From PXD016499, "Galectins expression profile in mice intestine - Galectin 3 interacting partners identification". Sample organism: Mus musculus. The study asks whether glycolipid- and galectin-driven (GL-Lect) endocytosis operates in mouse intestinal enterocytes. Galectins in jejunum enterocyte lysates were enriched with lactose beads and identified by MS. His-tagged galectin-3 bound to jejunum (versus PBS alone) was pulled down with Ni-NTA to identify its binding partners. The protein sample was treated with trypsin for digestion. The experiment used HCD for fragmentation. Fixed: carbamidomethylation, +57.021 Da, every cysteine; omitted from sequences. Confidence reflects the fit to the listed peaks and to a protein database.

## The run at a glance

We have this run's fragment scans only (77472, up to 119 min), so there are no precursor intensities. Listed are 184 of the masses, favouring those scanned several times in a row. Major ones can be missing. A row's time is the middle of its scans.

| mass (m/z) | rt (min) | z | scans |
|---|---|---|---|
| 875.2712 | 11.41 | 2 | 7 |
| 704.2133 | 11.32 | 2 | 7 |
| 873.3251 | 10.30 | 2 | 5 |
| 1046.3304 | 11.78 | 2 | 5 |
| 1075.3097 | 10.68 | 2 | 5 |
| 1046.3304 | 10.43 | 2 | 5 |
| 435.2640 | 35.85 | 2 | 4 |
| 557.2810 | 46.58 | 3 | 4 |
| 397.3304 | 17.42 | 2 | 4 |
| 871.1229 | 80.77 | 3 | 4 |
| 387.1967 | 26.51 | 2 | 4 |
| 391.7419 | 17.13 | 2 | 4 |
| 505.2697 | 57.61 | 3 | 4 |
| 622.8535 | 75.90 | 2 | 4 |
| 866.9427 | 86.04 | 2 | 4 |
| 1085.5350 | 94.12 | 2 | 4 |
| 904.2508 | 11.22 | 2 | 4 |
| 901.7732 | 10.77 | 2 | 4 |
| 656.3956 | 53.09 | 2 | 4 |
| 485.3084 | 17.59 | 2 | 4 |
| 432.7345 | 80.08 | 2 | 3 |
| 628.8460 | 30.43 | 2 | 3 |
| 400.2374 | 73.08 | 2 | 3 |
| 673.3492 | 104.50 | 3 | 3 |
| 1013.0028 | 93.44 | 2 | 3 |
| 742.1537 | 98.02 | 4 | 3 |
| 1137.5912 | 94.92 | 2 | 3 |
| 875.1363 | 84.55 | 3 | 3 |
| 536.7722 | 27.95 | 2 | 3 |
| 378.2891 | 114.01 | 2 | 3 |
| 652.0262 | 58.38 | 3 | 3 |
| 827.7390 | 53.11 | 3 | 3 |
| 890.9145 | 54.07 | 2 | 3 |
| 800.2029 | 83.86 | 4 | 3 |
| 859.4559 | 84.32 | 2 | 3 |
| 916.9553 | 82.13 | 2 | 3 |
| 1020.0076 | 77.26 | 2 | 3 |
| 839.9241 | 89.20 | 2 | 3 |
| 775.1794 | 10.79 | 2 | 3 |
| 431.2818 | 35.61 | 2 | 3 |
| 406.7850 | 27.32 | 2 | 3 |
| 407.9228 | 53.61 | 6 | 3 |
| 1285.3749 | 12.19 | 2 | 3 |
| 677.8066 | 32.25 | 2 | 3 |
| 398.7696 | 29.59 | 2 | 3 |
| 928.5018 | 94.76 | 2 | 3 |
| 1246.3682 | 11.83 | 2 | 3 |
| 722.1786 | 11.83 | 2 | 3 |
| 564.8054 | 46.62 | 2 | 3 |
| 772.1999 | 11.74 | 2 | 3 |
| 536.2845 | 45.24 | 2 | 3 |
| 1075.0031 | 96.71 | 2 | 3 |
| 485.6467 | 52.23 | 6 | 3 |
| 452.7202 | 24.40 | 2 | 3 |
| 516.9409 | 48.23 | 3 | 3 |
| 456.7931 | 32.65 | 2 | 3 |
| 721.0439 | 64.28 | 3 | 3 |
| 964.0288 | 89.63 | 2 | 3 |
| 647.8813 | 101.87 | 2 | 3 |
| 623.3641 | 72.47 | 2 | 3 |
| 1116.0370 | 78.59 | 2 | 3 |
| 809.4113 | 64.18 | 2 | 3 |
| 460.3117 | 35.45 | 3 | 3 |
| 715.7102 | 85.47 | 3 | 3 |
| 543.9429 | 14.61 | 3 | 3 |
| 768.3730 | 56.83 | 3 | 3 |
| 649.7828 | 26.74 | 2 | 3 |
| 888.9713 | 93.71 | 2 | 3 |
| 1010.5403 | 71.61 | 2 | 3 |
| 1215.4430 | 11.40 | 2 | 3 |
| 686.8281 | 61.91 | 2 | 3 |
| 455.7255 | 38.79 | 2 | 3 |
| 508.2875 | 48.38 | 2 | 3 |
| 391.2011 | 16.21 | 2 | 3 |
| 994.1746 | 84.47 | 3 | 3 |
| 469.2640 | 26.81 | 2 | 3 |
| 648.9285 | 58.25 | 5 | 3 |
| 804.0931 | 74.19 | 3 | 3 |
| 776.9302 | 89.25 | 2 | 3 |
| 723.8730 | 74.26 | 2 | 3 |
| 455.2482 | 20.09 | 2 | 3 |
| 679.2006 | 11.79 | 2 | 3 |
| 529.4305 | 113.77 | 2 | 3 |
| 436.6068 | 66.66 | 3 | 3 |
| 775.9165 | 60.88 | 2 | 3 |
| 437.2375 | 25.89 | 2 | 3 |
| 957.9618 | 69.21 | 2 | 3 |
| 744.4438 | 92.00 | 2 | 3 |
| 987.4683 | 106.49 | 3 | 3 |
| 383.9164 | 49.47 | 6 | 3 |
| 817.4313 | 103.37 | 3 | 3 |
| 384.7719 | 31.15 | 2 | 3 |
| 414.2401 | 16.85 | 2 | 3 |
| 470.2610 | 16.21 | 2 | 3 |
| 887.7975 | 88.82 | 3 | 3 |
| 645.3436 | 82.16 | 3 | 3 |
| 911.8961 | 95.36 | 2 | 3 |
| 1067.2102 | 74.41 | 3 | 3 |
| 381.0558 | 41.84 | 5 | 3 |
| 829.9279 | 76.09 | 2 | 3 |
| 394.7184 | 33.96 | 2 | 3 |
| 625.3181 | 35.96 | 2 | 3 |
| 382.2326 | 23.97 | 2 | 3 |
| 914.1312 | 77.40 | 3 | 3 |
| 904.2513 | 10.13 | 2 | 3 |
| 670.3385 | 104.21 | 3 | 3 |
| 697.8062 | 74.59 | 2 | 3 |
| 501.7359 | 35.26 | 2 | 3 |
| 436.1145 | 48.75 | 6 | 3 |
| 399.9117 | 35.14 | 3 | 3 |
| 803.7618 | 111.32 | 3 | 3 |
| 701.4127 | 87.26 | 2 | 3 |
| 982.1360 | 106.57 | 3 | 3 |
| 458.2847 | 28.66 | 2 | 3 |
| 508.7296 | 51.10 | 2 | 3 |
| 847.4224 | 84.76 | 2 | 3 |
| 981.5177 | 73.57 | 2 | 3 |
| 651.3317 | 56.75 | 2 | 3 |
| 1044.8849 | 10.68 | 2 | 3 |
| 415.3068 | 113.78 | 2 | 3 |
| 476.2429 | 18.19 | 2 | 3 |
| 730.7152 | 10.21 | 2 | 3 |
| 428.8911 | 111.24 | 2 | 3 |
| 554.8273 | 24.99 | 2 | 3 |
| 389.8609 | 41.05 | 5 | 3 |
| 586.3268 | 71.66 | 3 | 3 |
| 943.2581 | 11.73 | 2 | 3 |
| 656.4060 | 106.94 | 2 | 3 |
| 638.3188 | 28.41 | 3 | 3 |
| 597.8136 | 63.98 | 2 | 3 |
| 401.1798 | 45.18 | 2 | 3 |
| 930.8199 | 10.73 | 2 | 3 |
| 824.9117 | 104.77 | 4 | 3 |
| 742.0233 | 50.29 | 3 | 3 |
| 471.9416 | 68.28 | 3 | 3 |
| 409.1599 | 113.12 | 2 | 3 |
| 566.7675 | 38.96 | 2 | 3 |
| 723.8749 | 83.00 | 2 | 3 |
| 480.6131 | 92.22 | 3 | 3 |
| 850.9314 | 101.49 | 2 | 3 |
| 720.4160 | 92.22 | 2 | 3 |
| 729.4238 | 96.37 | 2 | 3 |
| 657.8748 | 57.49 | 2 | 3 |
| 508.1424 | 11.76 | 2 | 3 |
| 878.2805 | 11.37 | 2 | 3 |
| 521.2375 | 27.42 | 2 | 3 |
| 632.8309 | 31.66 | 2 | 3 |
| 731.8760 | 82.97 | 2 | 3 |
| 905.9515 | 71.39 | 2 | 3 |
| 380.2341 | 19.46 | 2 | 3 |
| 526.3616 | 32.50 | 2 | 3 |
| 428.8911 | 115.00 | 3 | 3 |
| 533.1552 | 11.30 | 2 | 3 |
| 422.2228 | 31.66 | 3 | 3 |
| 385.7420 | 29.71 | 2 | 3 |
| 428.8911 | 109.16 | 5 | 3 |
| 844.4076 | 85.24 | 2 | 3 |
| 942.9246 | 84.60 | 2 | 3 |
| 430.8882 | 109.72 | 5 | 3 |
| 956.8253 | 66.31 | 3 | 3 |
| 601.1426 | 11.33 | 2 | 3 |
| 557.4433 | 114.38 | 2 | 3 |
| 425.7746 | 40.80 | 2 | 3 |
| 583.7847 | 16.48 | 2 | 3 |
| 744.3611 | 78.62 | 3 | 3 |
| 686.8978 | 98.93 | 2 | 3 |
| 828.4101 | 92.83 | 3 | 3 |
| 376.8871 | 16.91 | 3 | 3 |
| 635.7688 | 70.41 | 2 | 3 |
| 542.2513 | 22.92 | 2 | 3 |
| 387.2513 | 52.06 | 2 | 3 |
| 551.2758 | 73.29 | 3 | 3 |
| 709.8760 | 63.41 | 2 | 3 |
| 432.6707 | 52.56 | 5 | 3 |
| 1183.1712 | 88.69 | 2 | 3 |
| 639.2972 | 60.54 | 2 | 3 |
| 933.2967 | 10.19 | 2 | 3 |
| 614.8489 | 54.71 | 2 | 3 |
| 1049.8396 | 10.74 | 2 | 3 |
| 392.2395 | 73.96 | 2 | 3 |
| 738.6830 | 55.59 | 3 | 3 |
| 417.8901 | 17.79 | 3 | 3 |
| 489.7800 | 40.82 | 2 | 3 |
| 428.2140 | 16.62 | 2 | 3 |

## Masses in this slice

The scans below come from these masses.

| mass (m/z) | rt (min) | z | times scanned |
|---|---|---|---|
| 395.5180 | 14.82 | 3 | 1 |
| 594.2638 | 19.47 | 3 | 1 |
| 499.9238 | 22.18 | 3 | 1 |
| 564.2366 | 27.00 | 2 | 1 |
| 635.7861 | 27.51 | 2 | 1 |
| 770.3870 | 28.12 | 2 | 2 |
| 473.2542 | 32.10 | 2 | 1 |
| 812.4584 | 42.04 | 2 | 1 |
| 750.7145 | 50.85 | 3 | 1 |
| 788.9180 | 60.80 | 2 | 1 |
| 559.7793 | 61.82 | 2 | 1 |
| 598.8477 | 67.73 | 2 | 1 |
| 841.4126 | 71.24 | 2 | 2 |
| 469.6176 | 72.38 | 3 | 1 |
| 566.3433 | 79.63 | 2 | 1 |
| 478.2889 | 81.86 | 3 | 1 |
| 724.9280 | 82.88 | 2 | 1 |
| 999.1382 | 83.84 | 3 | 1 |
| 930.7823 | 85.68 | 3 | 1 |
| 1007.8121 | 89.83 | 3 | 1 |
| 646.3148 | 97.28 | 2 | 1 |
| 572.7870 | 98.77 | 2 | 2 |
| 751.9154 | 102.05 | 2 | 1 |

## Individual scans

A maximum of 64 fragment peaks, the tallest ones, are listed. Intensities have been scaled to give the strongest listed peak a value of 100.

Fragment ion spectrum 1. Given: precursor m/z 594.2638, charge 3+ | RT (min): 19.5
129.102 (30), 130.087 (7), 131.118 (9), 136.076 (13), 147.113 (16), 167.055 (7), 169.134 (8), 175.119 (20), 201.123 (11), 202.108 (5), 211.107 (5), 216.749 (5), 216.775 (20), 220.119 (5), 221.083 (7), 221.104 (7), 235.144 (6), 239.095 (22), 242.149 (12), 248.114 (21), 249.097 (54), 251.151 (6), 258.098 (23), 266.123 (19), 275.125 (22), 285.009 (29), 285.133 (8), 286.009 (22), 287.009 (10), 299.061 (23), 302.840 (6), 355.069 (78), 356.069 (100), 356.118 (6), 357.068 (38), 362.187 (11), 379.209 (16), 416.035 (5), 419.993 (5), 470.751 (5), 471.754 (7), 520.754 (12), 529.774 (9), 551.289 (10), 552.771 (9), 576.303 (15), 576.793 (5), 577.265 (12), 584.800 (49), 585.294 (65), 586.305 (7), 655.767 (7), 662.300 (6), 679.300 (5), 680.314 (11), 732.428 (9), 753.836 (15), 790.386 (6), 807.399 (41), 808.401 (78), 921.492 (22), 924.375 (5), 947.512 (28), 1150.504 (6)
Annotated peaks:
| m/z | ion |
|---|---|
| 275.125 | b2 |
| 175.119 | y1 |
| 753.836 | y13++ |
| 551.289 | y4 |
| 655.767 | y11++ |
| 1150.504 | y10 |
Leading candidate: HHPVCSGSCHATQFR 90%

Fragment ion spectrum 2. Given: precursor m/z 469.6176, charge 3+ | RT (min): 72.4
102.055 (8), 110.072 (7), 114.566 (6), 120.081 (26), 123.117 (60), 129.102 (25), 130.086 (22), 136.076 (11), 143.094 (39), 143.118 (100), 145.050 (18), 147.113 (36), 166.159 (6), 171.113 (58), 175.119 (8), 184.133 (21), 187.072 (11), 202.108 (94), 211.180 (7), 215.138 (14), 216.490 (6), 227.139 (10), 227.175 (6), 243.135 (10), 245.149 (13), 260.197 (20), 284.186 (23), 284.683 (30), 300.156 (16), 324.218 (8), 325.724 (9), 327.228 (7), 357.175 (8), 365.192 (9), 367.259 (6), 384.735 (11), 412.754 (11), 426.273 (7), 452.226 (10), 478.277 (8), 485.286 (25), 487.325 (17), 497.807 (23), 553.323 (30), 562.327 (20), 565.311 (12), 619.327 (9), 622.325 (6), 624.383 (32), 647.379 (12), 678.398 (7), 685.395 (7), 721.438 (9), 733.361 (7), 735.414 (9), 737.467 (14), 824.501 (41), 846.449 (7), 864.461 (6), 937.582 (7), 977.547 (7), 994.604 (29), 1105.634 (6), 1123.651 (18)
Annotated peaks:
| m/z | ion |
|---|---|
| 143.118 | a2 |
| 171.113 | b2 |
| 824.501 | y7 |
| 147.113 | y1 |
| 624.383 | y5 |
| 553.323 | y10-H2O++ |
| 994.604 | y9 |
| 129.102 | y1-H2O |
| 497.807 | y9++ |
| 130.086 | y1-NH3 |
| 562.327 | y10++ |
| 260.197 | y2 |
| 1123.651 | y10 |
| 487.325 | y4 |
| 300.156 | int(GIE) |
| 737.467 | y6 |
| 215.138 | int(IE-CO) |
| 647.379 | y12++ |
| 187.072 | int(EG) |
| 412.754 | y7++ |
| 452.226 | int(SLHN) |
| 243.135 | int(IE) |
| 365.192 | int(LHN) |
| 478.277 | int(LHNI) |
| 102.055 | Imm-E |
| 357.175 | int(GIEG) |
| 937.582 | y8 |
| 110.072 | Imm-H |
| 1105.634 | y10-H2O |
| 227.175 | int(IL) |
Leading candidate: LGIEGLSLHNILK 99%

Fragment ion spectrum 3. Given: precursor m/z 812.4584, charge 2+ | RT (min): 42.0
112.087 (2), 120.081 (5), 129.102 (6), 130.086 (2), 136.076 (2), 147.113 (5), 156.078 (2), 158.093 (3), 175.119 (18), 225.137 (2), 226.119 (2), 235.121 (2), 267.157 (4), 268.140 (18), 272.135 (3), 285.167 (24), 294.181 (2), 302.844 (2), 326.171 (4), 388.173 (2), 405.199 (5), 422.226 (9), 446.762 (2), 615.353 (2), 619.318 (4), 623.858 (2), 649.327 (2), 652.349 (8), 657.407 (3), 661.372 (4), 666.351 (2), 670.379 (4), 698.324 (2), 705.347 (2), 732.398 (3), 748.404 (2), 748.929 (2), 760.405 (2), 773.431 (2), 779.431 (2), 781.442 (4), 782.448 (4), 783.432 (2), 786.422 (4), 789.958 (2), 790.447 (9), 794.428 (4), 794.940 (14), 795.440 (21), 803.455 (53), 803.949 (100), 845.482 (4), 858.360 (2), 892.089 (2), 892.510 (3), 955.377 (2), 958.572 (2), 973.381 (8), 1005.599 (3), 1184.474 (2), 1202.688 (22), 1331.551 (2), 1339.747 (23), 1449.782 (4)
Annotated peaks:
| m/z | ion |
|---|---|
| 803.949 | parent-NH3++ |
| 803.455 | parent-H2O++ |
| 285.167 | b2 |
| 1339.747 | y12 |
| 1202.688 | y11 |
| 175.119 | y1 |
| 268.140 | b2-NH3 |
| 422.226 | b3 |
| 120.081 | Imm-F |
| 405.199 | b3-NH3 |
| 845.482 | y8 |
| 267.157 | b2-H2O |
| 1449.782 | b13 |
| 619.318 | y6 |
| 670.379 | y12++ |
| 661.372 | y12-H2O++ |
| 272.135 | y2-NH3 |
| 732.398 | y7 |
| 892.510 | b7 |
| 158.093 | y1-NH3 |
| 1005.599 | b8 |
| 112.087 | Imm-R-NH3 |
| 779.431 | b6 |
| 235.121 | int(HP) |
| 958.572 | y9 |
| 623.858 | b11-H2O++ |
| 649.327 | b5-NH3 |
| 446.762 | b7++ |
| 666.351 | b5 |
Leading candidate: QRHPFLLLGTTANR 99%

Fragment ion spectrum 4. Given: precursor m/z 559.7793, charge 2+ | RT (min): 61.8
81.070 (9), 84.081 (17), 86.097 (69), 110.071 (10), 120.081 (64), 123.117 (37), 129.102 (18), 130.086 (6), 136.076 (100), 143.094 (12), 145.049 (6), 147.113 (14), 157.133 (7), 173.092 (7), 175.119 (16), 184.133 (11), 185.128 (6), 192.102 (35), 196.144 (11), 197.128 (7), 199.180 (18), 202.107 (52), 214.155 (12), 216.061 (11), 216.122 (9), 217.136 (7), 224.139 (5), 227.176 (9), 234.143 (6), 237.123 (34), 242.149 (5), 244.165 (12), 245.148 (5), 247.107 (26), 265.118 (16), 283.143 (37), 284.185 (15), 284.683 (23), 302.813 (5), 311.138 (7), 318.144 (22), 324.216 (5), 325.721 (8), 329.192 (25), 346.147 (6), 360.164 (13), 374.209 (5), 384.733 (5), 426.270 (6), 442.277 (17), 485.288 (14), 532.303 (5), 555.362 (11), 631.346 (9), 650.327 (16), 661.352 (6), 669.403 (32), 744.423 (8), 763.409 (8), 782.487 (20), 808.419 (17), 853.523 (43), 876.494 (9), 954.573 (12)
Annotated peaks:
| m/z | ion |
|---|---|
| 136.076 | Imm-Y |
| 86.097 | Imm-L/I |
| 120.081 | Imm-F |
| 283.143 | a2 |
| 129.102 | y1-H2O |
| 808.419 | y7 |
| 84.081 | Imm-K-NH3 |
| 147.113 | y1 |
| 311.138 | b2 |
| 130.086 | y1-NH3 |
| 661.352 | y6 |
| 234.143 | y2 |
| 532.303 | y5 |
Leading candidate: FYFENALSK 99%

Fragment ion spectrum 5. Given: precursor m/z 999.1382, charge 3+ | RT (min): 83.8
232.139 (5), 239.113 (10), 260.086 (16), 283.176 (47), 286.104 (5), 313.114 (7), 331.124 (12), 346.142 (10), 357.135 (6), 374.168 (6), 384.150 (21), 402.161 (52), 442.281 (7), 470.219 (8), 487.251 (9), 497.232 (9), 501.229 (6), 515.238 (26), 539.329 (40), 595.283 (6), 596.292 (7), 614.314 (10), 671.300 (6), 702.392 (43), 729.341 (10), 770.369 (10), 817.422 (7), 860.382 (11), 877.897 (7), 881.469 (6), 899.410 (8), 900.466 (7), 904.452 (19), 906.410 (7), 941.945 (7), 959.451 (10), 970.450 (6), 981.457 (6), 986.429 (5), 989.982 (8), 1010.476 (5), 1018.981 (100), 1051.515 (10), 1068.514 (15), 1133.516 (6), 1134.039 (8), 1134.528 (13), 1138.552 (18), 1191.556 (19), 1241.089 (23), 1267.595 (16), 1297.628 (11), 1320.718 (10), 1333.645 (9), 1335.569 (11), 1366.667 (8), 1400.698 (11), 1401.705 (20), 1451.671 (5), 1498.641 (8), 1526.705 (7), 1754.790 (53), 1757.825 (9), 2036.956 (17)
Annotated peaks:
| m/z | ion |
|---|---|
| 1018.981 | y18++ |
| 1754.790 | y15 |
| 402.161 | b5 |
| 283.176 | int(PGK) |
| 702.392 | y6 |
| 539.329 | y5 |
| 1241.089 | y22++ |
| 384.150 | b5-H2O |
| 904.452 | y8 |
| 1191.556 | y21++ |
| 1138.552 | y10 |
| 2036.956 | y18 |
| 260.086 | b3 |
| 1267.595 | y11 |
| 1068.514 | y19++ |
| 331.124 | b4 |
| 860.382 | b9 |
| 1297.628 | y23++ |
| 1051.515 | y9 |
| 346.142 | int(VDM) |
| 614.314 | b7 |
| 959.451 | b10 |
| 729.341 | b8 |
| 497.232 | b6-H2O |
| 1134.039 | y20++ |
| 1366.667 | y12 |
| 877.897 | y15++ |
| 817.422 | y7 |
| 442.281 | y4 |
| 313.114 | b4-H2O |
| 941.945 | y16++ |
| 1526.705 | y13 |
| 970.450 | y17++ |
| 374.168 | a5 |
| 671.300 | int(PGKPMC) |
| 232.139 | y2 |
| 1010.476 | y18-NH3++ |
Leading candidate: SGDAAIVDMVPGKPMCVESFSDYPPLGR 99%

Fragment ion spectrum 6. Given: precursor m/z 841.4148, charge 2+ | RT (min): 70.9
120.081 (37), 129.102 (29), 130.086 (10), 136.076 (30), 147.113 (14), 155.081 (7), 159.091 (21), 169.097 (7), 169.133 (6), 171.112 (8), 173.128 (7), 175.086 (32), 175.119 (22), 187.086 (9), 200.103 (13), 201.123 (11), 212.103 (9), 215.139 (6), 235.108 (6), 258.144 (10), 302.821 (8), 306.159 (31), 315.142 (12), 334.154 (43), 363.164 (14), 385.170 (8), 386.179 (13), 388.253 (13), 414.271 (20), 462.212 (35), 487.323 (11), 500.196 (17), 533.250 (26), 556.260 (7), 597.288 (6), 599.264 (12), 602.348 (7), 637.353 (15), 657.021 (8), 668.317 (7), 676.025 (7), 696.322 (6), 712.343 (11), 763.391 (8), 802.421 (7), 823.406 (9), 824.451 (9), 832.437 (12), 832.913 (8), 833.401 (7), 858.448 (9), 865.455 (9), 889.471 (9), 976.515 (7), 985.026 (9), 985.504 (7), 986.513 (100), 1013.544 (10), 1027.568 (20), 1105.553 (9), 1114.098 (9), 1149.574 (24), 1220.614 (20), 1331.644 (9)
Annotated peaks:
| m/z | ion |
|---|---|
| 986.513 | y9 |
| 334.154 | b2 |
| 120.081 | Imm-F |
| 462.212 | b3 |
| 306.159 | a2 |
| 136.076 | Imm-Y |
| 129.102 | y1-H2O |
| 533.250 | b4 |
| 1149.574 | y10 |
| 159.091 | Imm-W |
| 1220.614 | y11 |
| 500.196 | int(PSAED) |
| 147.113 | y1 |
| 363.164 | int(QAY) |
| 200.103 | int(QA) |
| 388.253 | y3 |
| 386.179 | int(WQA) |
| 315.142 | int(WQ) |
| 599.264 | int(PSAEDV) |
| 487.323 | y4 |
| 130.086 | y1-NH3 |
| 258.144 | y2-NH3 |
| 1331.644 | y12-NH3 |
| 385.170 | int(PSAE) |
| 602.348 | y5 |
| 802.421 | y7 |
| 235.108 | int(AY) |
Leading candidate: FWQAYPSAEDVLQK 99%

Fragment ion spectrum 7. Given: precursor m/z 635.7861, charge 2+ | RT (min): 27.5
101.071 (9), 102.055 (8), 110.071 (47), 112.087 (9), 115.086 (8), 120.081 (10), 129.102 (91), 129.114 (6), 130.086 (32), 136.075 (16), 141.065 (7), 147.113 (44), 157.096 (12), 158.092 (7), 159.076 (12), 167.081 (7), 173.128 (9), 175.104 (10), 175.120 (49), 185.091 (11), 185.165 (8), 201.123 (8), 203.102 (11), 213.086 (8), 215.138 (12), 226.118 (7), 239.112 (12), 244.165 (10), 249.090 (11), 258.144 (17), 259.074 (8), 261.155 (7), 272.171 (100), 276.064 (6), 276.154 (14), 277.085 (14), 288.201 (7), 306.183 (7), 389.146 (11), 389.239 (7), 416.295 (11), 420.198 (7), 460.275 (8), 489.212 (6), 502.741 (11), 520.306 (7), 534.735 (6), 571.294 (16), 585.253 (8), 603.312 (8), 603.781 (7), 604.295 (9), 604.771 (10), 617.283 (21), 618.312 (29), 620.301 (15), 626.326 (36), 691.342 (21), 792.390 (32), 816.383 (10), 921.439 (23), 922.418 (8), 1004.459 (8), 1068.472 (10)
Annotated peaks:
| m/z | ion |
|---|---|
| 129.102 | y1-H2O |
| 147.113 | y1 |
| 130.086 | y1-NH3 |
| 792.390 | y7 |
| 921.439 | y8 |
| 691.342 | y6 |
| 258.144 | y2-H2O |
| 620.301 | y5 |
| 276.154 | y2 |
| 185.091 | b2-H2O |
| 502.741 | y9-CH4SO++ |
| 203.102 | b2 |
| 1068.472 | y9 |
| 175.104 | a2 |
| 585.253 | y10++ |
| 102.055 | Imm-E |
| 460.275 | y4 |
| 389.239 | y3 |
| 603.781 | parent-CH4SO++ |
| 534.735 | y9++ |
Leading candidate: TTM[Oxidation]ETACALEK 99%

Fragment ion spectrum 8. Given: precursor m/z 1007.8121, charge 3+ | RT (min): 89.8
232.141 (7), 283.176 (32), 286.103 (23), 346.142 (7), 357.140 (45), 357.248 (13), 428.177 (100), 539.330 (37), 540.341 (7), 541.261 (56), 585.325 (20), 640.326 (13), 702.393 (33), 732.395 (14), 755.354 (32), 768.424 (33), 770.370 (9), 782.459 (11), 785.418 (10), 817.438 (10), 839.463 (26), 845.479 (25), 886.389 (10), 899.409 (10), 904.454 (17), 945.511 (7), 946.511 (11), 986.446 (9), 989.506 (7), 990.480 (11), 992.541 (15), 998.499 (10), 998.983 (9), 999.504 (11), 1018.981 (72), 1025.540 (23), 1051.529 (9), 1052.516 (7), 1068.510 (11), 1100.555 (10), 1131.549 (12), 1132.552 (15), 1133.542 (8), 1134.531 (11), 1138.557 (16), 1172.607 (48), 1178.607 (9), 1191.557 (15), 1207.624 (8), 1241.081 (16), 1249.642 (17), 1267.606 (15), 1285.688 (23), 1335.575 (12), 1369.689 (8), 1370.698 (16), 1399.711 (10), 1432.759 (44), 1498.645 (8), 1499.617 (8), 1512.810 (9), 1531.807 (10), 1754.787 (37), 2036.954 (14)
Relative to scan 5, the neutral mass is about 26.02 Da heavier. Shared peaks include that scan's y10, y11, y15, y18, y18++, y19++, y21++ and y22++. Moved by the same mass: that scan's b3 to 286.103, b4 to 357.140, b5 to 428.177, b7 to 640.326, b8 to 755.354.
Annotated peaks:
| m/z | ion |
|---|---|
| 428.177 | b5 |
| 1018.981 | y18++ |
| 541.261 | b6 |
| 357.140 | b4 |
| 539.330 | y5 |
| 1754.787 | y15 |
| 702.393 | y6 |
| 283.176 | int(PGK) |
| 755.354 | b8 |
| 286.103 | b3 |
| 904.454 | y8 |
| 1241.081 | y22++ |
| 1138.557 | y10 |
| 1191.557 | y21++ |
| 1267.606 | y11 |
| 2036.954 | y18 |
| 640.326 | b7 |
| 1068.510 | y19++ |
| 886.389 | b9 |
| 1051.529 | y9 |
| 346.142 | int(VDM) |
| 232.141 | y2 |
Leading candidate: [Delta:H(2)C(2)]-SGDAAIVDMVPGKPMCVESFSDYPPLGR 90%

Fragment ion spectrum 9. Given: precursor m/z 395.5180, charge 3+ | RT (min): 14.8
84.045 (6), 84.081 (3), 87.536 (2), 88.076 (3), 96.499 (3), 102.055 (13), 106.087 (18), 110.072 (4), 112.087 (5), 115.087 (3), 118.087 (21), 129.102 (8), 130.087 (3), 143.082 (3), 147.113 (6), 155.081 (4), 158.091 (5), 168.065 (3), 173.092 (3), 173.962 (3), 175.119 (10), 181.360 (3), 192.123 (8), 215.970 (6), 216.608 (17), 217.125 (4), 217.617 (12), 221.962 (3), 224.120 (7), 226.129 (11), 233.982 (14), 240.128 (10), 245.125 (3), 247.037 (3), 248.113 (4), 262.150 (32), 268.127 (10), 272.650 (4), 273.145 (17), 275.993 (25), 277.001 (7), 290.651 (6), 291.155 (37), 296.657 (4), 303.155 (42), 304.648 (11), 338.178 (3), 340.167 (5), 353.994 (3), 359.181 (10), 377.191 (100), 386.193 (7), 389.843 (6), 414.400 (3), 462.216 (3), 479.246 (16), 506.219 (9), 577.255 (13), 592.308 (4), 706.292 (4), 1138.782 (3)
Annotated peaks:
| m/z | ion |
|---|---|
| 262.150 | y2 |
| 479.246 | b4 |
| 102.055 | Imm-E |
| 577.255 | y5 |
| 304.648 | b5++ |
| 240.128 | b4++ |
| 175.119 | y1 |
| 506.219 | y4 |
| 389.843 | parent-NH3+++ |
| 84.045 | Imm-E-H2O |
| 112.087 | Imm-R-NH3 |
| 340.167 | b6++ |
| 158.091 | y1-NH3 |
| 110.072 | Imm-H |
| 706.292 | y6 |
| 462.216 | b4-NH3 |
| 245.125 | y2-NH3 |
Leading candidate: QRGHEAEDSR 99%

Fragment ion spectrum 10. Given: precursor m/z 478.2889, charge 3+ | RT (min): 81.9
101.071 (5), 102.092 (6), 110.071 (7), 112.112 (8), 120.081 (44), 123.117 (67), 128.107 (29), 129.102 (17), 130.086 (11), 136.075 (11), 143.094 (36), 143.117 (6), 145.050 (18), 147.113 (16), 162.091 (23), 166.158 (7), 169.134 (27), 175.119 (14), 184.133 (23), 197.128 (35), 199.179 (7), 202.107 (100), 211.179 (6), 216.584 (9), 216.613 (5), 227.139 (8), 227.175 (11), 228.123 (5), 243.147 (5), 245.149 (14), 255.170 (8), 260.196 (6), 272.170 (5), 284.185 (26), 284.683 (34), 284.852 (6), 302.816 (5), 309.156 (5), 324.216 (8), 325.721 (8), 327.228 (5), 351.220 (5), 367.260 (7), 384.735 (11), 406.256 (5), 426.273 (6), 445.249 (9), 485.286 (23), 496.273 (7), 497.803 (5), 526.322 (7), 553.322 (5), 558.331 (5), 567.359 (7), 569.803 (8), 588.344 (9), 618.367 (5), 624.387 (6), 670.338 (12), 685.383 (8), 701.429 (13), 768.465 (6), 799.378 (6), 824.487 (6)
Against scan 2, the neutral mass is about 26.01 Da heavier. Shared peaks include that scan's y1, y2, y5, y7 and y9++. Shifted by that mass: scan 2's b2 to 197.128.
Annotated peaks:
| m/z | ion |
|---|---|
| 197.128 | b2 |
| 169.134 | a2 |
| 129.102 | y1-H2O |
| 147.113 | y1 |
| 130.086 | y1-NH3 |
| 112.112 | a1 |
| 496.273 | b5 |
| 110.071 | Imm-H |
| 824.487 | y7 |
| 260.196 | y2 |
| 624.387 | y5 |
| 553.322 | y10-H2O++ |
| 497.803 | y9++ |
Leading candidate: [Delta:H(2)C(2)]-LGIEGLSLHNILK 70%

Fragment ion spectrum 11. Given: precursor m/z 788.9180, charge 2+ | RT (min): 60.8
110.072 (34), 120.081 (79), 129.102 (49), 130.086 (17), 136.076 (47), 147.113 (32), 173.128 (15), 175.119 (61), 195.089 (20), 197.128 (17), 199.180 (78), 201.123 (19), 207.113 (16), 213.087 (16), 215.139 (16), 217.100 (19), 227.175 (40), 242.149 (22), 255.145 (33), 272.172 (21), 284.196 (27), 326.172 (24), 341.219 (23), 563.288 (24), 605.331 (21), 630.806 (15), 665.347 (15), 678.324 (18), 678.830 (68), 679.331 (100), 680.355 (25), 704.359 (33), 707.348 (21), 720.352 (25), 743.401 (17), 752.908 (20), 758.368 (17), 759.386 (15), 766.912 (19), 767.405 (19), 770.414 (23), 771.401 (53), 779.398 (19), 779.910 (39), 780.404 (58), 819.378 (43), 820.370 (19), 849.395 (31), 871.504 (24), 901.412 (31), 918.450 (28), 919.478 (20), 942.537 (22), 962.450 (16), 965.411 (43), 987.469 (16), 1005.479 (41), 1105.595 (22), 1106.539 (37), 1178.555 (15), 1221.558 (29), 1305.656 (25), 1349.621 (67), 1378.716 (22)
Annotated peaks:
| m/z | ion |
|---|---|
| 175.119 | y1 |
| 780.404 | parent-NH3++ |
| 136.076 | Imm-Y |
| 779.910 | parent-H2O++ |
| 255.145 | y2-NH3 |
| 1305.656 | b11 |
| 871.504 | y8 |
| 942.537 | y9 |
| 1378.716 | y12 |
| 1105.595 | y10 |
| 272.172 | y2 |
Leading candidate: [Acetyl]-RCLYASVLTAQPR 75%

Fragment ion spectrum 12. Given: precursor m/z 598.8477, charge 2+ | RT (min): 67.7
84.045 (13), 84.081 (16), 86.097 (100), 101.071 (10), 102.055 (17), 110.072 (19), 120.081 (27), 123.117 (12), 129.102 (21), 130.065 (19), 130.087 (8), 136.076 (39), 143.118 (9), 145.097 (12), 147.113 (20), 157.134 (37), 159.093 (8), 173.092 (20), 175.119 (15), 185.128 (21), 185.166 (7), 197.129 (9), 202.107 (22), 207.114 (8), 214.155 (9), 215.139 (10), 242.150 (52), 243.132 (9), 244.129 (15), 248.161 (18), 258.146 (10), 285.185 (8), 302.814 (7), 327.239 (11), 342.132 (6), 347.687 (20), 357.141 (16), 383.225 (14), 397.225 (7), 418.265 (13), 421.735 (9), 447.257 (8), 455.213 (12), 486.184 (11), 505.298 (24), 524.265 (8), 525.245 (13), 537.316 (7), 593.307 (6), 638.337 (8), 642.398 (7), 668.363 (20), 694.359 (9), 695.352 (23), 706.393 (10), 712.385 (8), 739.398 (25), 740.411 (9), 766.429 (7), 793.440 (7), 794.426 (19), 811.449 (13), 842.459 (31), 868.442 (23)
Annotated peaks:
| m/z | ion |
|---|---|
| 86.097 | Imm-L/I |
| 242.150 | b3 |
| 157.134 | a2 |
| 842.459 | y7 |
| 129.102 | y1-H2O |
| 185.128 | b2 |
| 147.113 | y1 |
| 102.055 | Imm-E |
| 84.081 | Imm-K-NH3 |
| 84.045 | Imm-E-H2O |
| 455.213 | int(LPED) |
| 258.146 | y2-NH3 |
| 101.071 | Imm-Q |
| 421.735 | y7++ |
| 214.155 | a3 |
| 130.087 | y1-NH3 |
| 342.132 | int(PED) |
Leading candidate: AIGLPEDLIQK 90%
Probable second peptide in the scan: QLYHLGVIEAYSGLTK (3+), giving y2 248.161, y4 418.265, y5 505.298, y6 668.363, y7 739.398, b7 811.449, y8 868.442

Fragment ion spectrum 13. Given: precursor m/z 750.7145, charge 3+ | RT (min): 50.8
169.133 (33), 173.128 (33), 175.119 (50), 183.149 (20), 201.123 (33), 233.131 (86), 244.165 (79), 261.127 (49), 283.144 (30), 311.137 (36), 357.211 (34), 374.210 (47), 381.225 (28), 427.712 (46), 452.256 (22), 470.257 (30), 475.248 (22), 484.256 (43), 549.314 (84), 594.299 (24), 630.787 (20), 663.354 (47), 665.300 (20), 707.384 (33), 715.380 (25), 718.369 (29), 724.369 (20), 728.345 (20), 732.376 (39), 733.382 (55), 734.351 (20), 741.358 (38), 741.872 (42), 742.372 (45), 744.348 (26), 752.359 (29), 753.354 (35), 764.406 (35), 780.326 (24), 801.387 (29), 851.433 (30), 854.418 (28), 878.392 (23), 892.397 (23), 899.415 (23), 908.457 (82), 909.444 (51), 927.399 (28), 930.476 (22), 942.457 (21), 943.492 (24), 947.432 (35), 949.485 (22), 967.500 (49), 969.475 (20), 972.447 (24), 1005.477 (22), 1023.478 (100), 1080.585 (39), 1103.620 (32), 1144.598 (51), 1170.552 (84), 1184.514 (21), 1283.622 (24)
Annotated peaks:
| m/z | ion |
|---|---|
| 1023.478 | y10 |
| 233.131 | a2 |
| 1170.552 | y11 |
| 549.314 | y5 |
| 908.457 | y9 |
| 244.165 | y2 |
| 261.127 | b2 |
| 967.500 | b8 |
| 374.210 | b3 |
| 663.354 | y6 |
| 427.712 | b7++ |
| 484.256 | b8++ |
| 1080.585 | b9 |
| 764.406 | y7 |
| 851.433 | y8 |
| 381.225 | y3 |
| 854.418 | b7 |
| 1283.622 | y12 |
| 949.485 | b8-H2O |
| 452.256 | y4 |
| 1005.477 | y10-H2O |
| 475.248 | b8-H2O++ |
Leading candidate: M[Oxidation]LINQHTLIFDGSTNPAHPK 99%

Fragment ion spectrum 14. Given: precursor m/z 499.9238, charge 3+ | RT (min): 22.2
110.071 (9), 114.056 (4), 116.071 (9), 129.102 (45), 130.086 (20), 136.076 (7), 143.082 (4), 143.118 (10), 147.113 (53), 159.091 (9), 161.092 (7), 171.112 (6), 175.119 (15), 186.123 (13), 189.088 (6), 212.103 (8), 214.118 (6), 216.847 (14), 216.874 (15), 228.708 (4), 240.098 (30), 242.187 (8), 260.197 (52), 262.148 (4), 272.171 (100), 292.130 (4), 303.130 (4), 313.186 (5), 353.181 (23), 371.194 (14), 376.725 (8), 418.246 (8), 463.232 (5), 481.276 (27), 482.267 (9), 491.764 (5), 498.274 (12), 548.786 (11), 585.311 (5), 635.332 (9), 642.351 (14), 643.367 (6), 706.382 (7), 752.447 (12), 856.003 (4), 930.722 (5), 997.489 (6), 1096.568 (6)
Annotated peaks:
| m/z | ion |
|---|---|
| 175.119 | y1 |
| 498.274 | y4 |
| 548.786 | y9++ |
| 635.332 | y5 |
| 110.071 | Imm-H |
| 161.092 | a2 |
| 706.382 | y6 |
| 136.076 | Imm-Y |
| 997.489 | y8 |
| 189.088 | b2 |
| 1096.568 | y9 |
| 303.130 | b3 |
| 262.148 | y2 |
Leading candidate: STNVVYQAHHVSR 99%

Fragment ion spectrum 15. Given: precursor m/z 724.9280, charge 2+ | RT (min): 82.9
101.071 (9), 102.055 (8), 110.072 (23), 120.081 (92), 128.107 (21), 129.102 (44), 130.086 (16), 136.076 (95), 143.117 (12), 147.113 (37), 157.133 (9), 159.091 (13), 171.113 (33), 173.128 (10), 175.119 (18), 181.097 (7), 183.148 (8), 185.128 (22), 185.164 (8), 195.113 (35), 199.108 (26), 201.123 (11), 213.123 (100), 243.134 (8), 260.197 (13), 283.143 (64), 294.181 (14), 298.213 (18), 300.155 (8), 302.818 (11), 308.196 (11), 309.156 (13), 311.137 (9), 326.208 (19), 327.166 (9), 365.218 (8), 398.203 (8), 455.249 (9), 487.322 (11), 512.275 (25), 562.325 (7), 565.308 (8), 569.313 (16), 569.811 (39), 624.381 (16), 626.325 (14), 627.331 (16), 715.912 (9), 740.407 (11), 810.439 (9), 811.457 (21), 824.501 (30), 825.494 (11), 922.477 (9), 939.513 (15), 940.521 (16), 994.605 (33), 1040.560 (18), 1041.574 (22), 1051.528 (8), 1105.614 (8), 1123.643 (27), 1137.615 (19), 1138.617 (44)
Relative to scan 2, the neutral mass is about 42.01 Da heavier. The peaks in common include scan 2's y1, y2, y4, y5, y7, y9, y10 and y10++. Moved by the same mass: that scan's b2 to 213.123.
Annotated peaks:
| m/z | ion |
|---|---|
| 213.123 | b2 |
| 129.102 | y1-H2O |
| 147.113 | y1 |
| 195.113 | b2-H2O |
| 994.605 | y9 |
| 824.501 | y7 |
| 1123.643 | y10 |
| 512.275 | b5 |
| 110.072 | Imm-H |
| 185.128 | a2 |
| 128.107 | a1 |
| 326.208 | b3 |
| 298.213 | a3 |
| 624.381 | y5 |
| 130.086 | y1-NH3 |
| 260.197 | y2 |
| 487.322 | y4 |
| 308.196 | b3-H2O |
| 715.912 | parent-H2O++ |
| 455.249 | b4 |
| 102.055 | Imm-E |
| 300.155 | int(GIE) |
| 562.325 | y10++ |
Leading candidate: [Acetyl]-LGIEGLSLHNILK 85%

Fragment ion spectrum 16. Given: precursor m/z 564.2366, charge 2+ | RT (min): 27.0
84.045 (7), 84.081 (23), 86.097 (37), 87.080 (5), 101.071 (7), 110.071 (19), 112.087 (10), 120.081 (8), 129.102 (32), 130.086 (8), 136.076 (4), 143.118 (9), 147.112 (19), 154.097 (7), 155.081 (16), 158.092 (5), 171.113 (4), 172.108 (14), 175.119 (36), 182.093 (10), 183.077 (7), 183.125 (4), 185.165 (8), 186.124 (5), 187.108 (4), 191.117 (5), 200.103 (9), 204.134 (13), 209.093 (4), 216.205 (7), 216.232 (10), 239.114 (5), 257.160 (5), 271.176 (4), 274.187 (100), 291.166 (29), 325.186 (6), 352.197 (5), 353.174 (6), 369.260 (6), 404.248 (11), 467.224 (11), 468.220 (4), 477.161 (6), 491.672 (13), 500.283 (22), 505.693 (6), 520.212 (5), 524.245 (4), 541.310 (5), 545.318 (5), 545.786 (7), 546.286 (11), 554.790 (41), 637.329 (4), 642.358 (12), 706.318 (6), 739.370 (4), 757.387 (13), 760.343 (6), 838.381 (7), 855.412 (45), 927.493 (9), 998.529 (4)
Annotated peaks: none
Leading candidate: unknown
Several fragments fit a peptide of similar m/z: QAGLDTHLSGK (2+), giving y1 147.112, b2 200.103, y2 204.134, y3 291.166, y4 404.248, y5 541.310, y6 642.358, y7 757.387, y9 927.493, y10 998.529

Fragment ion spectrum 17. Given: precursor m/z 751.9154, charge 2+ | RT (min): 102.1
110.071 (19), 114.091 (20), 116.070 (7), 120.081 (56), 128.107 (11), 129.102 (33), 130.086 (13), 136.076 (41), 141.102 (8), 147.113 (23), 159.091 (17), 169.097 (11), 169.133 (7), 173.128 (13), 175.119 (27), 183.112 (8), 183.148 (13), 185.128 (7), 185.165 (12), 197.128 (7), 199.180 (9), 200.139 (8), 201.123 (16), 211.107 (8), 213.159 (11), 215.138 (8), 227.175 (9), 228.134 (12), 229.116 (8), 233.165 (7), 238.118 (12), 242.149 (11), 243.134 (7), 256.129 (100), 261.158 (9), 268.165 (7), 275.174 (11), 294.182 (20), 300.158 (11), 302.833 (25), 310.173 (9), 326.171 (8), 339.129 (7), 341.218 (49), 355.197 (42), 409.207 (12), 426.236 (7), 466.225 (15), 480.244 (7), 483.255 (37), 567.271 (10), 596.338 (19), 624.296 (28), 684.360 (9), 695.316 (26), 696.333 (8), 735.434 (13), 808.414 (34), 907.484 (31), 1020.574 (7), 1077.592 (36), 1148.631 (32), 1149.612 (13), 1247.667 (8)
Annotated peaks:
| m/z | ion |
|---|---|
| 256.129 | b2 |
| 120.081 | Imm-F |
| 341.218 | int(VAGL) |
| 355.197 | b3 |
| 483.255 | b5 |
| 1077.592 | y11 |
| 808.414 | y8 |
| 129.102 | y1-H2O |
| 1148.631 | y12 |
| 907.484 | y9 |
| 624.296 | y6 |
| 147.113 | y1 |
| 114.091 | a1 |
| 294.182 | y2 |
| 596.338 | b6 |
| 466.225 | b5-NH3 |
| 130.086 | y1-NH3 |
| 228.134 | a2 |
| 185.165 | int(LV-CO) |
| 409.207 | y3 |
| 238.118 | b2-H2O |
| 213.159 | int(LV) |
| 242.149 | int(AGL) |
| 567.271 | y5 |
| 480.244 | y4 |
| 185.128 | int(LA) |
| 1020.574 | y10 |
| 426.236 | b4 |
Leading candidate: [Acetyl]-VNVAGLVLAGSADFK 90%

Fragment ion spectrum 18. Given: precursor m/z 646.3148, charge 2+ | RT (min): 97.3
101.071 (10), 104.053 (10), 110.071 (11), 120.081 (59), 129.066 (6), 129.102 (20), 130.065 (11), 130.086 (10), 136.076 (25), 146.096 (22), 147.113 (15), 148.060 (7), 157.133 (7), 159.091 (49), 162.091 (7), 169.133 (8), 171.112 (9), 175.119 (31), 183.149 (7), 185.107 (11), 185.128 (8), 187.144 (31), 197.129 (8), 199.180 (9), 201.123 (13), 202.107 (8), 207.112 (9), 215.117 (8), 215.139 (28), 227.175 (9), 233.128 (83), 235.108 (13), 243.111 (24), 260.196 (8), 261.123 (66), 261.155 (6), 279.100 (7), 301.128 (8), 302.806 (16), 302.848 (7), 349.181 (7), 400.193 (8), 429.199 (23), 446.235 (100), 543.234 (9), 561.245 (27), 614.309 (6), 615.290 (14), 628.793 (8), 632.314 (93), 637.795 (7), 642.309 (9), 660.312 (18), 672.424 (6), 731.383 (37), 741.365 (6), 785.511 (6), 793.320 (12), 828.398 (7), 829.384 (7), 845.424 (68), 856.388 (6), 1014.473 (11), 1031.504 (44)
Annotated peaks:
| m/z | ion |
|---|---|
| 446.235 | y4 |
| 632.314 | y5 |
| 233.128 | a2 |
| 845.424 | y7 |
| 261.123 | b2 |
| 120.081 | Imm-F |
| 159.091 | Imm-W |
| 1031.504 | y8 |
| 731.383 | y6 |
| 175.119 | y1 |
| 561.245 | b4 |
| 243.111 | b2-H2O |
| 146.096 | a1 |
| 660.312 | b5 |
| 615.290 | y5-NH3 |
| 1014.473 | y8-NH3 |
| 543.234 | b4-H2O |
| 642.309 | b5-H2O |
| 301.128 | int(WN) |
| 637.795 | parent-NH3++ |
| 349.181 | y3 |
| 614.309 | y5-H2O |
Leading candidate: [Delta:H(2)C(2)]-FSWNVWPSSR 80%

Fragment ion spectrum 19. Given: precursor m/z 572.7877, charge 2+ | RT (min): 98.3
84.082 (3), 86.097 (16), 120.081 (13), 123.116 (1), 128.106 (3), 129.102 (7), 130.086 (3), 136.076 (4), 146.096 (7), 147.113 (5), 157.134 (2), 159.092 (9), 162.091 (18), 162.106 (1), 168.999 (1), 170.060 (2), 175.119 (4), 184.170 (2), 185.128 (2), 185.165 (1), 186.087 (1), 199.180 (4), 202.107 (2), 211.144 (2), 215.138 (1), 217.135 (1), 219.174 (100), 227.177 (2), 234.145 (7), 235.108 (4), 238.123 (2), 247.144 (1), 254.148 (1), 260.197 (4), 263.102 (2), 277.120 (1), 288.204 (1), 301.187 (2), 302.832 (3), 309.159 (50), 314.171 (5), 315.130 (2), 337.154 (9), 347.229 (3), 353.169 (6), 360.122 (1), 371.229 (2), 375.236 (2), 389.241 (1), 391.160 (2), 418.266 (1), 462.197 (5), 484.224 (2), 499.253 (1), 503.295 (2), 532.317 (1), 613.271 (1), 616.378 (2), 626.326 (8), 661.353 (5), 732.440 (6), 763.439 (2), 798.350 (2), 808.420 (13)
Relative to scan 4, the neutral mass is about 26.02 Da heavier. Shared peaks include scan 4's y1, y2, y6 and y7. Shifted by that mass: scan 4's b2 to 337.154.
Annotated peaks:
| m/z | ion |
|---|---|
| 309.159 | a2 |
| 86.097 | Imm-L/I |
| 120.081 | Imm-F |
| 808.420 | y7 |
| 337.154 | b2 |
| 129.102 | y1-H2O |
| 146.096 | a1 |
| 234.145 | y2 |
| 147.113 | y1 |
| 462.197 | int(FENA) |
| 661.353 | y6 |
| 136.076 | Imm-Y |
| 84.082 | Imm-K-NH3 |
| 347.229 | y3 |
| 130.086 | y1-NH3 |
| 315.130 | int(ENA) |
| 798.350 | b6 |
| 484.224 | b3 |
| 391.160 | int(FEN) |
| 613.271 | b4 |
| 418.266 | y4 |
Leading candidate: [Delta:H(2)C(2)]-FYFENALSK 80%

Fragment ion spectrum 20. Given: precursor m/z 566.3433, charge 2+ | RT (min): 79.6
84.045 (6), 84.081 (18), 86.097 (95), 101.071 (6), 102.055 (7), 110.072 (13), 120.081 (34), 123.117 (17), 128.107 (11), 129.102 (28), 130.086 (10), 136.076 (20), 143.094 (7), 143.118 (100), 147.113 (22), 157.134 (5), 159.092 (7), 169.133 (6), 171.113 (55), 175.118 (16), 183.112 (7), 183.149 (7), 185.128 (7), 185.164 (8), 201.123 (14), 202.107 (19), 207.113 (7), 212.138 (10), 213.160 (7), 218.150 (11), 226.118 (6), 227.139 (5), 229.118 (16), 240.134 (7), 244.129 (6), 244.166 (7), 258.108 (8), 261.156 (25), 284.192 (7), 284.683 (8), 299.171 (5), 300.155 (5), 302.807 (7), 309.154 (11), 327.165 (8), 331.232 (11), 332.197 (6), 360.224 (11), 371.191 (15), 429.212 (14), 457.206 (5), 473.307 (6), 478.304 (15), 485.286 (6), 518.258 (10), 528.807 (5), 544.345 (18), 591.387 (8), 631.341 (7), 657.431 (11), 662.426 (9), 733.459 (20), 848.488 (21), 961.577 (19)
Annotated peaks:
| m/z | ion |
|---|---|
| 143.118 | a2 |
| 86.097 | Imm-L/I |
| 171.113 | b2 |
| 120.081 | Imm-F |
| 129.102 | y1-H2O |
| 147.113 | y1 |
| 848.488 | y8 |
| 733.459 | y7 |
| 961.577 | y9 |
| 84.081 | Imm-K-NH3 |
| 229.118 | int(LD) |
| 371.191 | int(LDAA) |
| 478.304 | y4 |
| 201.123 | y2-NH3 |
| 331.232 | y3 |
| 218.150 | y2 |
| 130.086 | y1-NH3 |
| 662.426 | y6 |
| 258.108 | int(DAA) |
| 591.387 | y5 |
| 185.164 | int(VL-CO) |
| 213.160 | int(VL) |
| 284.192 | b3 |
| 185.128 | int(AI) |
| 332.197 | int(AIF) |
| 300.155 | int(LDA) |
| 157.134 | int(AI-CO) |
Leading candidate: AVLDAAIFLAK 99%

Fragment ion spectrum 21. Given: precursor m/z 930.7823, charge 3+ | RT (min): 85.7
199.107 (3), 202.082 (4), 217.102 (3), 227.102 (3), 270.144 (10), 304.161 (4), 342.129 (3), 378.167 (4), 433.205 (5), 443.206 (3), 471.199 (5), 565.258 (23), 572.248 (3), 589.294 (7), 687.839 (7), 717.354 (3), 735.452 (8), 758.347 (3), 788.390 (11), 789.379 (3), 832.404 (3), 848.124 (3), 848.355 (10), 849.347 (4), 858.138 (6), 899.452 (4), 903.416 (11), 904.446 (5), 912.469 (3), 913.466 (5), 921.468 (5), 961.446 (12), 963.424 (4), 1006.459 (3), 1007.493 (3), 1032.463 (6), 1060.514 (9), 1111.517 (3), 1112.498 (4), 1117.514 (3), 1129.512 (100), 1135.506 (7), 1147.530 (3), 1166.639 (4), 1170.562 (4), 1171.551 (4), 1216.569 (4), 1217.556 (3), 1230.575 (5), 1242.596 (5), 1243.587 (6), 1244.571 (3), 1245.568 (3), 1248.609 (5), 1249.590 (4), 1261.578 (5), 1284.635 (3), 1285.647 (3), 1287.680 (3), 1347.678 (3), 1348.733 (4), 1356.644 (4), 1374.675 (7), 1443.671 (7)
Annotated peaks:
| m/z | ion |
|---|---|
| 1129.512 | y10 |
| 565.258 | y10++ |
| 903.416 | y8 |
| 788.390 | y7 |
| 270.144 | b3-H2O |
| 589.294 | y5 |
| 1135.506 | b11 |
| 1443.671 | y13 |
| 1243.587 | y23-NH3++ |
| 1032.463 | y9 |
| 471.199 | int(PGCGV) |
| 1230.575 | b12-H2O |
| 1248.609 | b12 |
| 433.205 | y3 |
| 1242.596 | y11 |
| 1356.644 | y12 |
| 304.161 | y2 |
| 202.082 | int(SN) |
| 378.167 | int(TFE) |
| 1112.498 | y10-NH3 |
| 1117.514 | b11-H2O |
| 717.354 | y6 |
| 1006.459 | b10 |
| 1347.678 | b13 |
| 217.102 | y3++ |
| 227.102 | int(PE) |
| 572.248 | int(PGCGVT) |
| 199.107 | int(PE-CO) |
| 1111.517 | y10-H2O |
| 758.347 | b8 |
| 443.206 | y8-H2O++ |
| 342.129 | int(PED) |
Leading candidate: SSIPGCGVTFEIVSNIPEDAQGVEER 99%

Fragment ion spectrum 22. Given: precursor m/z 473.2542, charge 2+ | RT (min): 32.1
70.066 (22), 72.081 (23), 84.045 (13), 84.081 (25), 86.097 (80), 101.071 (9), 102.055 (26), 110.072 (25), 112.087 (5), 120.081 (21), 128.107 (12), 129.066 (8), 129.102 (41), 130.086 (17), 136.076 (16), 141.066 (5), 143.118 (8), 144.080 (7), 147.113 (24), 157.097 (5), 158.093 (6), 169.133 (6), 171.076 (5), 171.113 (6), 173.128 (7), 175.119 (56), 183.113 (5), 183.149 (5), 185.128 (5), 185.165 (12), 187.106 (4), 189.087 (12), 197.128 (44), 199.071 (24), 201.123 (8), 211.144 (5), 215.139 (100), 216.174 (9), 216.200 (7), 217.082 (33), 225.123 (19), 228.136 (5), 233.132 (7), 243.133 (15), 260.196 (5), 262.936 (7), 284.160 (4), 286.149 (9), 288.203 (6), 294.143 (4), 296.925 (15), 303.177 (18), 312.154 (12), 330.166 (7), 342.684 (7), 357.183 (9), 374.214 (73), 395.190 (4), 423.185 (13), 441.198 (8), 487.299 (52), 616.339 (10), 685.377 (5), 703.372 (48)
Annotated peaks:
| m/z | ion |
|---|---|
| 215.139 | a2 |
| 86.097 | Imm-L/I |
| 374.214 | y3 |
| 175.119 | y1 |
| 487.299 | y4 |
| 703.372 | y6 |
| 217.082 | int(SE) |
| 102.055 | a1 |
| 199.071 | int(SE-H2O) |
| 225.123 | b2-H2O |
| 303.177 | y2 |
| 243.133 | b2 |
| 84.045 | Imm-E-H2O |
| 189.087 | int(SE-CO) |
| 312.154 | b3-H2O |
| 616.339 | y5 |
| 286.149 | y2-NH3 |
| 101.071 | Imm-Q |
| 201.123 | int(LS) |
| 441.198 | b4-H2O |
| 173.128 | int(LS-CO) |
| 330.166 | b3 |
| 158.093 | y1-NH3 |
| 112.087 | Imm-R-NH3 |
| 185.128 | int(IA) |
| 183.113 | int(LS-H2O) |
Leading candidate: ELSEIAQR 99%

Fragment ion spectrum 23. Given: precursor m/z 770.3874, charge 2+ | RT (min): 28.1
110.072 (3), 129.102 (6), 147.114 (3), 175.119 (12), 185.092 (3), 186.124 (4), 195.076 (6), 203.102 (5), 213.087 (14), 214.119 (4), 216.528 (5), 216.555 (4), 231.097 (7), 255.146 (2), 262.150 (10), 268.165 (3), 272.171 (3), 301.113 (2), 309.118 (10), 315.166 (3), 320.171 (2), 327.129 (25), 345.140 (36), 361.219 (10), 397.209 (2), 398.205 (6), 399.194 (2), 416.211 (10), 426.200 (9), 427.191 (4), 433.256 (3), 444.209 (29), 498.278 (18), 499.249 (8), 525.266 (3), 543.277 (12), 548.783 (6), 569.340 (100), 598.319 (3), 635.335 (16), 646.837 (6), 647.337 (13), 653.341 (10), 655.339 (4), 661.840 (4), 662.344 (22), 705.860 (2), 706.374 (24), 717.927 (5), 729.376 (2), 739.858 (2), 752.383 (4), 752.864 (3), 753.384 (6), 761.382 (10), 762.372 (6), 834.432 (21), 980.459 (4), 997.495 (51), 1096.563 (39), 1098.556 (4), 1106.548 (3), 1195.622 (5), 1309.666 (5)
Compared with scan 14, this peptide measures about 42.01 Da heavier. Shared peaks include that scan's y1, y2, y4, y5, y6, y8, y9 and y9++. Moved by the same mass: that scan's b2 to 231.097, b3 to 345.140.
Annotated peaks:
| m/z | ion |
|---|---|
| 997.495 | y8 |
| 1096.563 | y9 |
| 345.140 | b3 |
| 444.209 | b4 |
| 327.129 | b3-H2O |
| 706.374 | y6 |
| 834.432 | y7 |
| 498.278 | y4 |
| 635.335 | y5 |
| 213.087 | b2-H2O |
| 543.277 | b5 |
| 175.119 | y1 |
| 761.382 | parent-H2O++ |
| 262.150 | y2 |
| 361.219 | y3 |
| 416.211 | a4 |
| 426.200 | b4-H2O |
| 499.249 | y8++ |
| 231.097 | b2 |
| 548.783 | y9++ |
| 203.102 | a2 |
| 1195.622 | y10 |
| 1309.666 | y11 |
| 980.459 | y8-NH3 |
| 186.124 | int(NV-CO) |
| 655.339 | y11++ |
| 214.119 | int(NV) |
| 598.319 | y10++ |
| 525.266 | b5-H2O |
| 110.072 | Imm-H |
| 315.166 | int(TNV) |
| 705.860 | y12++ |
Leading candidate: [Acetyl]-STNVVYQAHHVSR 85%

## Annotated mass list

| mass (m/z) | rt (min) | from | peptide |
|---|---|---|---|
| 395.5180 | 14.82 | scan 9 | QRGHEAEDSR |
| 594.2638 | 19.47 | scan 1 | HHPVCSGSCHATQFR |
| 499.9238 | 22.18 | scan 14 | STNVVYQAHHVSR |
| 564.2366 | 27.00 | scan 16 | unassigned |
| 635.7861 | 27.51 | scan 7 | TTM[Oxidation]ETACALEK |
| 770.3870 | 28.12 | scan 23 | [Acetyl]-STNVVYQAHHVSR |
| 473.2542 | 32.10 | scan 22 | ELSEIAQR |
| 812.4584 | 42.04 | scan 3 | QRHPFLLLGTTANR |
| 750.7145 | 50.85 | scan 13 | M[Oxidation]LINQHTLIFDGSTNPAHPK |
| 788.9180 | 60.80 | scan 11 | [Acetyl]-RCLYASVLTAQPR (uncertain) |
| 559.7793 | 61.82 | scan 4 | FYFENALSK |
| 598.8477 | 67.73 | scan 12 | AIGLPEDLIQK |
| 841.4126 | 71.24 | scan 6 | FWQAYPSAEDVLQK |
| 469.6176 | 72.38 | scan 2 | LGIEGLSLHNILK |
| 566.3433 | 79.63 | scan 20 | AVLDAAIFLAK |
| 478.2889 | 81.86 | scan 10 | [Delta:H(2)C(2)]-LGIEGLSLHNILK (uncertain) |
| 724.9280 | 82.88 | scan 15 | [Acetyl]-LGIEGLSLHNILK |
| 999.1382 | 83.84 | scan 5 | SGDAAIVDMVPGKPMCVESFSDYPPLGR |
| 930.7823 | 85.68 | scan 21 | SSIPGCGVTFEIVSNIPEDAQGVEER |
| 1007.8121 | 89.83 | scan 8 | [Delta:H(2)C(2)]-SGDAAIVDMVPGKPMCVESFSDYPPLGR |
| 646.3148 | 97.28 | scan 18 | [Delta:H(2)C(2)]-FSWNVWPSSR (uncertain) |
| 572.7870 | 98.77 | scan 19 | [Delta:H(2)C(2)]-FYFENALSK (uncertain) |
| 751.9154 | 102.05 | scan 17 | [Acetyl]-VNVAGLVLAGSADFK |